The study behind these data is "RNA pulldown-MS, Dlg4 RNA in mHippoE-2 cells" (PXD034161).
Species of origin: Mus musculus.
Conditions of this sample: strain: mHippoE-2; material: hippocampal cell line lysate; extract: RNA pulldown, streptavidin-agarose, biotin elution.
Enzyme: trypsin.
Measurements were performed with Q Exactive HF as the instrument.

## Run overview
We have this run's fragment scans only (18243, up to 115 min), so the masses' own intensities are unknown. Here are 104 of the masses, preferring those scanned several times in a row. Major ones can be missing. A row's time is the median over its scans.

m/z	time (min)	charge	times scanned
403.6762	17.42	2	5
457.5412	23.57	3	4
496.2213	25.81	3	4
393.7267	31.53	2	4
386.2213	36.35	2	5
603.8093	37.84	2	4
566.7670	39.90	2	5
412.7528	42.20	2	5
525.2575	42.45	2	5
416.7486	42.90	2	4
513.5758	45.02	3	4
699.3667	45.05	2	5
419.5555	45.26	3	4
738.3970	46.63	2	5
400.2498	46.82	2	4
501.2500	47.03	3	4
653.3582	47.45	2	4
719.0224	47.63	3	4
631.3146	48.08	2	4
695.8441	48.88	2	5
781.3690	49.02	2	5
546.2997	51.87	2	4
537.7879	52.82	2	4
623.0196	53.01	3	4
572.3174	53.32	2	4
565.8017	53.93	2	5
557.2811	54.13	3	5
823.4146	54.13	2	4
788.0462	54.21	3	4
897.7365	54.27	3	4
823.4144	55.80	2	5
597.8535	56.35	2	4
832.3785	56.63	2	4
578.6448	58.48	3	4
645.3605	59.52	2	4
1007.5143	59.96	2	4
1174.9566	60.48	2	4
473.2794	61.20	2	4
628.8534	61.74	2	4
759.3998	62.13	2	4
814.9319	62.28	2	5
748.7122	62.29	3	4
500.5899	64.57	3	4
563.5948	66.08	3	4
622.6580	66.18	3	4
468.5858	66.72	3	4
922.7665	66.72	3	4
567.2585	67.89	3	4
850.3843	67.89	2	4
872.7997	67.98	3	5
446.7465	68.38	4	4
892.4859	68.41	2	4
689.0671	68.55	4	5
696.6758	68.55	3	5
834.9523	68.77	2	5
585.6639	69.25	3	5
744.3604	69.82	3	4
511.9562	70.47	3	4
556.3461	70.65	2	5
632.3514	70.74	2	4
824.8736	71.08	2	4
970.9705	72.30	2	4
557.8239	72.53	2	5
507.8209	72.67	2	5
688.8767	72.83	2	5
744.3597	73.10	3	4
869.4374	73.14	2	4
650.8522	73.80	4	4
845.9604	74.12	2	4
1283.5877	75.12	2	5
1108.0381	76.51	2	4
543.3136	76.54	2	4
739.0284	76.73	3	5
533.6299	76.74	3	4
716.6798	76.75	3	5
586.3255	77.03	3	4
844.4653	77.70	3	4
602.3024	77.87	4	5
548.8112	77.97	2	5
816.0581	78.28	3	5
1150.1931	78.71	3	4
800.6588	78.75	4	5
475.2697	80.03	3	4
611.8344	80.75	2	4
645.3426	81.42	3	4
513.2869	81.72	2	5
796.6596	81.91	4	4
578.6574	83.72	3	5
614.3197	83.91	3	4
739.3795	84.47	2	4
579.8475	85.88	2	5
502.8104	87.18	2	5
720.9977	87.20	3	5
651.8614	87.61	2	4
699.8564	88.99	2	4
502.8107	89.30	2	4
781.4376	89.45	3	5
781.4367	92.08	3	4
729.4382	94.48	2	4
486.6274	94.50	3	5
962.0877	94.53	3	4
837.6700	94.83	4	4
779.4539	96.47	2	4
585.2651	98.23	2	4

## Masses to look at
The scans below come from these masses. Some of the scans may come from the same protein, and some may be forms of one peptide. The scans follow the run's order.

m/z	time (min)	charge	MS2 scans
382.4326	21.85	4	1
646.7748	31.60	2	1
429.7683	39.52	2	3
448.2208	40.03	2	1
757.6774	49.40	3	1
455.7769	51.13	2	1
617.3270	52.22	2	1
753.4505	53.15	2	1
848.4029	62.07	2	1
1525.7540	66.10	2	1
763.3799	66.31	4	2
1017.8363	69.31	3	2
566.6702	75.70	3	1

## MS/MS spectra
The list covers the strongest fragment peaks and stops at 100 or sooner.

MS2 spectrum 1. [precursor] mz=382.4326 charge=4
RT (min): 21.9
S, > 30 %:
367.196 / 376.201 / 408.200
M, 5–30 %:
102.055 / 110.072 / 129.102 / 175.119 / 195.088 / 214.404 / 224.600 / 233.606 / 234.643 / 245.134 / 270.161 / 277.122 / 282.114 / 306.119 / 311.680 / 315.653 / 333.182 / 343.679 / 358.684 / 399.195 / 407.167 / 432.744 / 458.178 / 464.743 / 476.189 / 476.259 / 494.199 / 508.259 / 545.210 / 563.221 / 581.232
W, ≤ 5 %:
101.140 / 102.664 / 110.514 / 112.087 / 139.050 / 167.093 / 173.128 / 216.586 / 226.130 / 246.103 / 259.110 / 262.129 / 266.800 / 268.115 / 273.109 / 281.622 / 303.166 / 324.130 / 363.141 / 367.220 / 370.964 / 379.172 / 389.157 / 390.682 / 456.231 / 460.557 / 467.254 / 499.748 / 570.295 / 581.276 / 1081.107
Peak identities: 102.055 a(1), 110.072 imm. H, 112.087 imm. R-NH3, 175.119 y(1), 226.130 y(3)-NH3 2+, 234.643 y(3) 2+, 270.161 y(4) 2+, 306.119 b(3)-H2O, 311.680 y(5)-CH4SO 2+, 324.130 b(3), 343.679 y(5) 2+, 376.201 y(6)-CH4SO 2+, 399.195 y(6)-H2O 2+, 407.167 b(4)-H2O, 408.200 y(6) 2+, 432.744 y(7)-CH4SO 2+, 456.231 y(7)-NH3 2+, 464.743 y(7) 2+, 476.259 y(8)-CH4SO 2+, 494.199 b(5)-H2O, 499.748 y(8)-NH3 2+, 508.259 y(8) 2+, 581.232 b(6)-H2O
ID: EGHTSSLEM[Oxidation]AHRR, 99%

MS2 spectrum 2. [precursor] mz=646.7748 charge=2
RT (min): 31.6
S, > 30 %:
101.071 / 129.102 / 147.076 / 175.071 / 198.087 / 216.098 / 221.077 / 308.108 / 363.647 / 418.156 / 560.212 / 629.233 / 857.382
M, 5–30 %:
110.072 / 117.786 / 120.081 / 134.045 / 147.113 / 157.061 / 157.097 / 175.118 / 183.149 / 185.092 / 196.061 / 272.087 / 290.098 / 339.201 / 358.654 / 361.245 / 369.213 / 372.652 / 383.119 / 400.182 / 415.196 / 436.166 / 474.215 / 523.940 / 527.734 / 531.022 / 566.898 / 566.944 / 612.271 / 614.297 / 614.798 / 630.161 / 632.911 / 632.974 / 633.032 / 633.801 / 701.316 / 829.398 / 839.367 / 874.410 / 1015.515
Peak identities: 101.071 imm. Q, 134.045 y(1), 157.097 a(2), 185.092 b(2), 221.077 y(2), 290.098 y(3)-H2O, 308.108 y(3), 339.201 internal PIQ, 400.182 b(4), 418.156 y(4)-H2O, 436.166 y(4), 560.212 b(5), 629.233 b(6)-H2O, 839.367 b(8)-H2O, 857.382 b(8)
ID: SPSQC[Carbamidomethyl]SPIQSSD, 99%

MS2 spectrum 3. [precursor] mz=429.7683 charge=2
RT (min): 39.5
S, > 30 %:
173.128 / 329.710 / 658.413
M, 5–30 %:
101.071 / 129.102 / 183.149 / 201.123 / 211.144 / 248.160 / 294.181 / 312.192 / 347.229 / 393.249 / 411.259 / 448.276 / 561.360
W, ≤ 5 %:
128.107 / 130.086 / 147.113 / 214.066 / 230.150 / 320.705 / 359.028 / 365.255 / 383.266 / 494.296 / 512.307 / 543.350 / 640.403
Peak identities: 129.102 y(1)-H2O, 130.086 y(1)-NH3, 147.113 y(1), 173.128 a(2), 183.149 internal PL-CO, 201.123 b(2), 211.144 internal PL, 230.150 y(2)-H2O, 248.160 y(2), 294.181 internal PLT-H2O, 312.192 internal PLT, 320.705 y(6)-H2O 2+, 329.710 y(6) 2+, 347.229 y(3), 383.266 a(4), 393.249 b(4)-H2O, 411.259 b(4), 448.276 y(4), 494.296 b(5)-H2O, 512.307 b(5), 543.350 y(5)-H2O, 561.360 y(5), 640.403 y(6)-H2O, 658.413 y(6)
ID: TVPLTVTK, 99%

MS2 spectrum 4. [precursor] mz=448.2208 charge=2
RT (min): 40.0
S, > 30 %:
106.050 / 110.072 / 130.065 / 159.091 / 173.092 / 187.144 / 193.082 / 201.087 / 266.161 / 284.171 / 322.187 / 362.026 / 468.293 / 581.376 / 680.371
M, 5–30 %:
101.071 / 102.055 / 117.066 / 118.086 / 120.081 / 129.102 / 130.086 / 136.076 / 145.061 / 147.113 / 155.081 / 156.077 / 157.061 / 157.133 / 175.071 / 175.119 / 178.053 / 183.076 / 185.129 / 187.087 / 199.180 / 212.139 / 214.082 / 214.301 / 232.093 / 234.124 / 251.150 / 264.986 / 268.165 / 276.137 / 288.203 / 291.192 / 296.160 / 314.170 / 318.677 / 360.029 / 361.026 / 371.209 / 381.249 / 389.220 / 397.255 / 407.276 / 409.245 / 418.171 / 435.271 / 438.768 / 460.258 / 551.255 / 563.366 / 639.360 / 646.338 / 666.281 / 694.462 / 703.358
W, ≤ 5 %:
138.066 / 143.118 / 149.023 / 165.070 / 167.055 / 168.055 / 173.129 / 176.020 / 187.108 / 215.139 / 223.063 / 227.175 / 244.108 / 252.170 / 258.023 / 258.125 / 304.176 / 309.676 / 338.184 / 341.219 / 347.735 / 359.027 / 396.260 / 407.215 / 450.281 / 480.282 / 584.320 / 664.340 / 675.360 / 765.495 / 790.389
Peak identities: 106.050 y(1), 159.091 imm. W, 175.071 y(2)-H2O, 193.082 y(2), 212.139 b(2)-CH4SO, 232.093 y(3)-H2O, 258.125 b(2)-H2O, 276.137 b(2), 371.209 b(3)-H2O, 389.220 b(3), 396.260 b(4)-CH4SO, 418.171 y(4)-H2O, 460.258 b(4), 639.360 b(6)-CH4SO, 646.338 b(5), 675.360 a(6), 703.358 b(6), 790.389 b(7)
ID: M[Oxidation]KLAWGSS, 99%

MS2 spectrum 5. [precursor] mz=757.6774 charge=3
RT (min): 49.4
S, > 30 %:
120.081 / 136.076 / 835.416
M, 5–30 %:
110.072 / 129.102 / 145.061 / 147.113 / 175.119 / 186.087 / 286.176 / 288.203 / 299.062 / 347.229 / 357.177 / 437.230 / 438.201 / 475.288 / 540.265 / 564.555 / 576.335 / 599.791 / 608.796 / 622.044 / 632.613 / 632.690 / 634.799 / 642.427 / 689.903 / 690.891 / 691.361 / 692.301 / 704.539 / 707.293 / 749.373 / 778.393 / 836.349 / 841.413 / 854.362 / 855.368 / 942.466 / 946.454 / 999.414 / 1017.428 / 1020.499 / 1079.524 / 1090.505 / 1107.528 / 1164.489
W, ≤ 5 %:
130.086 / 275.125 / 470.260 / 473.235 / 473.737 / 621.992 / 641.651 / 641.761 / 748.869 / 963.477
Peak identities: 120.081 imm. F, 129.102 y(1)-H2O, 130.086 y(1)-NH3, 136.076 imm. Y, 145.061 internal GS, 147.113 y(1), 186.087 internal GQ, 347.229 y(3), 438.201 b(5), 473.235 y(10)-H2O 2+, 473.737 y(10)-H2O 2+ isotope, 475.288 y(5), 576.335 y(6), 691.361 y(7), 692.301 b(9)-H2O, 778.393 y(8), 835.416 y(9), 836.349 b(11)-H2O, 854.362 b(11), 855.368 b(11) isotope, 946.454 y(10)-NH3, 963.477 y(10), 999.414 b(12)-H2O, 1017.428 b(12), 1020.499 y(11), 1090.505 y(12)-NH3, 1107.528 y(12), 1164.489 b(13)
ID: GPGPEGSGAGSYFSGQGSDTGASLK, 99%

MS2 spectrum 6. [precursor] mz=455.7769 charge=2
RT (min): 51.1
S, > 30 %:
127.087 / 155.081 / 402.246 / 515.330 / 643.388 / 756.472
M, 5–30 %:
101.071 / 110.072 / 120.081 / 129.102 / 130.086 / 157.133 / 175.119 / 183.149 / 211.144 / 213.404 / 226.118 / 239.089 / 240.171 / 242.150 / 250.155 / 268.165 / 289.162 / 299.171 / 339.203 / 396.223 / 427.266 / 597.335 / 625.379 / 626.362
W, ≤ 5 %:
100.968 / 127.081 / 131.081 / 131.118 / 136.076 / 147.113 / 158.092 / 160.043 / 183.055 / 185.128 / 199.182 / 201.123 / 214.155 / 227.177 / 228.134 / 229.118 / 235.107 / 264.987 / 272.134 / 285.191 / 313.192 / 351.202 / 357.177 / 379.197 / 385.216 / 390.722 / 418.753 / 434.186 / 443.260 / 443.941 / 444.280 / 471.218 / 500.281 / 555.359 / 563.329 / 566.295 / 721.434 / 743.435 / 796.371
Peak identities: 101.071 imm. Q, 127.087 a(2), 155.081 b(2), 158.092 y(1)-NH3, 175.119 y(1), 183.149 internal PI-CO, 199.182 internal IL-CO, 211.144 internal PI, 214.155 internal IQ-CO, 227.177 internal IL, 228.134 internal LN, 240.171 a(3), 242.150 internal IQ, 250.155 b(3)-H2O, 268.165 b(3), 272.134 y(2)-NH3, 289.162 y(2), 339.203 internal PIQ, 379.197 b(4)-NH3, 385.216 y(3)-NH3, 396.223 b(4), 402.246 y(3), 418.753 y(7)-NH3 2+, 427.266 y(7) 2+, 515.330 y(4), 626.362 y(5)-NH3, 643.388 y(5), 756.472 y(6)
ID: GPIQILNR, 99%

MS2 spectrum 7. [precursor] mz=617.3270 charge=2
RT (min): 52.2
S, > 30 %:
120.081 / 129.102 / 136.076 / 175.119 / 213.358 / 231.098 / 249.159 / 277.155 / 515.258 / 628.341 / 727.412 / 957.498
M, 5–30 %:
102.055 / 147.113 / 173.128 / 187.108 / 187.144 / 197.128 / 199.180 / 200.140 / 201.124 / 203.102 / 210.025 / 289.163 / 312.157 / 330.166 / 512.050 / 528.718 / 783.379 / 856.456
Peak identities: 102.055 imm. E, 136.076 imm. Y, 175.119 y(1), 203.102 internal TE-CO, 231.098 internal TE, 249.159 a(2), 277.155 b(2), 289.163 y(2), 312.157 internal TEV-H2O, 330.166 internal TEV, 515.258 y(4), 628.341 y(5), 727.412 y(6), 856.456 y(7), 957.498 y(8)
ID: YLTEVLPENR, 99%

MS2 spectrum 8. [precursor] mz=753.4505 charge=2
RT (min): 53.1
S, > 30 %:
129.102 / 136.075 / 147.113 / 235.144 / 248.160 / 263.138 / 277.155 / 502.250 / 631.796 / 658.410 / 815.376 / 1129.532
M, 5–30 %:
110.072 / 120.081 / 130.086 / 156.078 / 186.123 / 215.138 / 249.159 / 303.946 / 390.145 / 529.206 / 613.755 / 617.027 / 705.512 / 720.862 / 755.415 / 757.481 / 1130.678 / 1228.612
Against scan 3, the neutral mass is about 647.36 Da heavier. The peaks in common include that scan's y(1), y(2) and y(6).
Peak identities: 129.102 y(1)-H2O, 130.086 y(1)-NH3, 136.075 imm. Y, 147.113 y(1), 235.144 a(2), 248.160 y(2), 263.138 b(2), 658.410 y(6), 757.481 y(7), 1130.678 y(11)
ID: VYLSGKTVPLTVTK, 90%

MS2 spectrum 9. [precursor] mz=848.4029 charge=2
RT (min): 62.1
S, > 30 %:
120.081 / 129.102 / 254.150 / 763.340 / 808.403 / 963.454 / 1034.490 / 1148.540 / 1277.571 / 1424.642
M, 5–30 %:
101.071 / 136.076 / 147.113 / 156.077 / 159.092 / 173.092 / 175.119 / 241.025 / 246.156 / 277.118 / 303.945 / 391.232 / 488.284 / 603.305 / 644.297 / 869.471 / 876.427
Peak identities: 120.081 imm. F, 173.092 b(2), 175.119 y(1), 246.156 y(2), 254.150 b(3)-H2O, 277.118 internal FE, 488.284 y(4), 603.305 y(5), 644.297 b(6)-H2O, 763.340 y(6), 876.427 y(7), 963.454 y(8), 1034.490 y(9), 1148.540 y(10), 1277.571 y(11), 1424.642 y(12)
ID: ATVFENASIC[Carbamidomethyl]DEIAR, 99%

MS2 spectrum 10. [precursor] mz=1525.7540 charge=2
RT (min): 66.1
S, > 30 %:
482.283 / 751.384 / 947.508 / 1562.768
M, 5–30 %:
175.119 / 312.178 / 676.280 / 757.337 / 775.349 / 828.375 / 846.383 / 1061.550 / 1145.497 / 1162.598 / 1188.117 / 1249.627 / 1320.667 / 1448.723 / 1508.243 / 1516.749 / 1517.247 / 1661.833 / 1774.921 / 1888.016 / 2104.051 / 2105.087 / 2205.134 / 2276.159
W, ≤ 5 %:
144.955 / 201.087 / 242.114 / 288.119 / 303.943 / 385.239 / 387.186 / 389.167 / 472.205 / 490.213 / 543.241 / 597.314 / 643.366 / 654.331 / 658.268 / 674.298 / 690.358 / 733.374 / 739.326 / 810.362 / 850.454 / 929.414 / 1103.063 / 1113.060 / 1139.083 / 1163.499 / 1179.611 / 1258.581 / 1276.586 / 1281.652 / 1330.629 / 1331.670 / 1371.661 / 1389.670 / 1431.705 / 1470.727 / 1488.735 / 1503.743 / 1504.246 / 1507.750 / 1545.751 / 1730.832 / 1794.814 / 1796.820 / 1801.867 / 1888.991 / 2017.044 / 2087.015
Peak identities: 175.119 y(1), 201.087 internal AE, 242.114 b(3)-H2O, 288.119 internal SAE, 312.178 y(2), 387.186 internal TADV, 389.167 b(4), 472.205 b(5)-H2O, 482.283 y(4), 490.213 b(5), 543.241 b(6)-H2O, 597.314 y(5), 654.331 y(6), 658.268 b(7)-H2O, 676.280 b(7), 733.374 y(7)-H2O, 751.384 y(7), 757.337 b(8)-H2O, 775.349 b(8), 828.375 b(9)-H2O, 846.383 b(9), 850.454 y(8), 929.414 b(10)-H2O, 947.508 y(9), 1061.550 y(10), 1103.063 y(21) 2+, 1145.497 b(12)-H2O, 1162.598 y(11), 1163.499 b(12), 1179.611 y(23)-NH3 2+, 1188.117 y(23) 2+, 1249.627 y(12), 1258.581 b(13)-H2O, 1276.586 b(13), 1320.667 y(13), 1331.670 y(26) 2+, 1371.661 b(14)-H2O, 1389.670 b(14), 1431.705 y(28) 2+, 1448.723 y(14), 1470.727 b(15)-H2O, 1488.735 b(15), 1516.749 precursor-H2O 2+, 1517.247 precursor-NH3 2+, 1545.751 y(15)-NH3, 1562.768 y(15), 1661.833 y(16), 1730.832 b(17), 1774.921 y(17), 1801.867 b(18), 1888.016 y(18), 2017.044 y(19), 2104.051 y(20), 2205.134 y(21), 2276.159 y(22)
ID: TSAETADVATSELLVNQASTNPVPGDGLHR, 99%

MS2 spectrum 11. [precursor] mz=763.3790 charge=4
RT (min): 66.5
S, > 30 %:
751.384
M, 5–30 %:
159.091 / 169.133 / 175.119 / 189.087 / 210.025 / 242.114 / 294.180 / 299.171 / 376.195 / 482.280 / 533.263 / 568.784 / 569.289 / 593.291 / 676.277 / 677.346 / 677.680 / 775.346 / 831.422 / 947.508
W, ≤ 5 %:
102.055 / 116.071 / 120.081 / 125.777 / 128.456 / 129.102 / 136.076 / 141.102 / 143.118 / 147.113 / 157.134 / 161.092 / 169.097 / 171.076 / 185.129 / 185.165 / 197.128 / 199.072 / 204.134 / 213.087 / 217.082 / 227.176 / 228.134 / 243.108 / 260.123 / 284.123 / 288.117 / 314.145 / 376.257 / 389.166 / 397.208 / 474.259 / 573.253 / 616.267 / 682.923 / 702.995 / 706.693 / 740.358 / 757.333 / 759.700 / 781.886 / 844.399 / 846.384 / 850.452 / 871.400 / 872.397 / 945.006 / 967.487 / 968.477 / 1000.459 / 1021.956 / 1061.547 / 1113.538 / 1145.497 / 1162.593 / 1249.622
Same neutral mass as scan 10, in a different charge state and at about the same time. The peaks in common include scan 10's y(1), y(4), y(7), y(8), y(9), y(10), y(11) and y(12).
Peak identities: 102.055 imm. E, 161.092 a(2), 169.133 internal PV-CO, 171.076 b(2)-H2O, 175.119 y(1), 189.087 b(2), 197.128 internal PV, 199.072 internal SE-H2O, 217.082 internal SE, 227.176 internal LL, 242.114 b(3)-H2O, 243.108 internal NQ, 260.123 b(3), 288.117 internal SAE, 294.180 internal PVP, 314.145 internal NQA, 376.195 y(7) 2+, 389.166 b(4), 474.259 y(9) 2+, 482.280 y(4), 676.277 b(7), 751.384 y(7), 757.333 b(8)-H2O, 775.346 b(8), 781.886 y(15) 2+, 831.422 y(16) 2+, 846.384 b(9), 850.452 y(8), 947.508 y(9), 1061.547 y(10), 1145.497 b(12)-H2O, 1162.593 y(11), 1249.622 y(12)
ID: TSAETADVATSELLVNQASTNPVPGDGLHR, 99%

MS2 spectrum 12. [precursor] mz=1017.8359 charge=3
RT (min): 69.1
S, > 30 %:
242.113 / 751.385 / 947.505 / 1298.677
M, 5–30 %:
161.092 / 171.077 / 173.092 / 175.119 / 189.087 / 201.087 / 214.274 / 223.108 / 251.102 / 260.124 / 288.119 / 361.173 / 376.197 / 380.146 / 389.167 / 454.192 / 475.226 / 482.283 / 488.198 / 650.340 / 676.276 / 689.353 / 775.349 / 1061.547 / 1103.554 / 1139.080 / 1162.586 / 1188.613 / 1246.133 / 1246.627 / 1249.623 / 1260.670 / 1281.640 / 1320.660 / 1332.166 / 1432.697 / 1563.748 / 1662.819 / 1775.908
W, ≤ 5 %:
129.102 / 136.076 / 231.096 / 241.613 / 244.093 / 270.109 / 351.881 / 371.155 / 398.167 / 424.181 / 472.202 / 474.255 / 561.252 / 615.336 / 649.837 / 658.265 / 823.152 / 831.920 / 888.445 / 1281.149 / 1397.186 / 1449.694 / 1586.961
Relative to scan 10, this peptide measures about 0.99 Da heavier. Shared peaks include scan 10's y(1), y(4), y(7), y(9), y(10), y(11), y(12) and y(13). Shifted by that mass, divided by the ion's charge: scan 10's y(14) to 1449.694, y(15) to 1563.748, y(16) to 1662.819, y(17) to 1775.908, y(21) 2+ to 1103.554.
Peak identities: 161.092 a(2), 171.077 b(2)-H2O, 173.092 internal TA, 175.119 y(1), 189.087 b(2), 201.087 internal AE, 231.096 internal ET, 242.113 b(3)-H2O, 244.093 internal NQ[Deamidated], 260.124 b(3), 270.109 internal PGD, 288.119 internal SAE, 361.173 a(4), 371.155 b(4)-H2O, 376.197 y(7) 2+, 389.167 b(4), 472.202 b(5)-H2O, 474.255 y(9) 2+, 482.283 y(4), 561.252 b(6), 658.265 b(7)-H2O, 676.276 b(7), 751.385 y(7), 775.349 b(8), 831.920 y(16) 2+, 888.445 y(17) 2+, 947.505 y(9), 1061.547 y(10), 1103.554 y(21) 2+, 1139.080 y(22) 2+, 1162.586 y(11), 1188.613 y(23) 2+, 1246.133 y(24) 2+, 1246.627 y(24) 2+ isotope, 1249.623 y(12), 1281.640 y(25) 2+, 1320.660 y(13), 1332.166 y(26) 2+, 1432.697 y(14)-NH3, 1449.694 y(14), 1563.748 y(15), 1662.819 y(16), 1775.908 y(17)
ID: TSAETADVATSELLVNQ[Deamidated]ASTNPVPGDGLHR, 65%; else TSAETADVATSELLVN[Deamidated]QASTNPVPGDGLHR, 35%
The fragments leave the site open.

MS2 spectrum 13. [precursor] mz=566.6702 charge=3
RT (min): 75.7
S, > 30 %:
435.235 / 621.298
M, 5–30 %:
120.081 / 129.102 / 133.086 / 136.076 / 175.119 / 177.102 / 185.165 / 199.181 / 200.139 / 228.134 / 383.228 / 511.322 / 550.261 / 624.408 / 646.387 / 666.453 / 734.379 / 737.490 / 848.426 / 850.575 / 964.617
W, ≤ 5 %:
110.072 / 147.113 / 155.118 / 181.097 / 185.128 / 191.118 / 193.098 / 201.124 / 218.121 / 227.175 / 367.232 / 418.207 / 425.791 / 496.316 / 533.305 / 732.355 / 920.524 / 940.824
Peak identities: 136.076 imm. Y, 175.119 y(1), 185.128 internal LA, 199.181 a(2), 200.139 internal LN-CO, 218.121 y(3) 2+, 227.175 b(2), 228.134 internal LN, 383.228 internal PTLA, 418.207 y(3)-NH3, 425.791 b(8) 2+, 435.235 y(3), 496.316 internal PTLAL, 550.261 y(4), 621.298 y(5), 666.453 b(6), 734.379 y(6), 737.490 b(7), 848.426 y(7), 850.575 b(8), 964.617 b(9)
ID: LLKPTLALNLADPYR, 99%

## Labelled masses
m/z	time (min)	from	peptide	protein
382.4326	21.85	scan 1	EGHTSSLEM[Oxidation]AHRR	Toe1
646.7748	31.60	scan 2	SPSQC[Carbamidomethyl]SPIQSSD	Tbrg1
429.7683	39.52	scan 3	TVPLTVTK	Toe1
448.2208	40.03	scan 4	M[Oxidation]KLAWGSS	Toe1
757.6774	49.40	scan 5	GPGPEGSGAGSYFSGQGSDTGASLK	Junb
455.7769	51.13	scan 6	GPIQILNR	Polr2b
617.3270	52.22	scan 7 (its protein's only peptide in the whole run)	YLTEVLPENR	Kntc1 (rests on one peptide)
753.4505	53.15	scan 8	VYLSGKTVPLTVTK	Toe1
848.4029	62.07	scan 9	ATVFENASIC[Carbamidomethyl]DEIAR	Tbrg1
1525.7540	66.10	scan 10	TSAETADVATSELLVNQASTNPVPGDGLHR	Toe1
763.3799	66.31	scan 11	TSAETADVATSELLVNQASTNPVPGDGLHR	Toe1
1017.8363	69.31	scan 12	TSAETADVATSELLVNQ[Deamidated]ASTNPVPGDGLHR (site uncertain)	Toe1
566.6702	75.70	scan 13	LLKPTLALNLADPYR	Junb

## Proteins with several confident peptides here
- Scans 1, 3, 4, 8, 10, 11 and 12: 5 peptides of Target of EGR1 protein 1 (Toe1, Q9D2E2). These scans cover residues 398-440, 477-490 and 504-511 of its 511 residues.
- Scans 2 and 9: 2 peptides of Transforming growth factor beta regulator 1 (Tbrg1, Q3UB74). These scans cover residues 46-60 and 395-406 of its 406 residues.
- Scans 5 and 13: 2 peptides of Transcription factor JunB (Junb, P09450). These scans cover residues 34-48 and 57-81 of its 344 residues.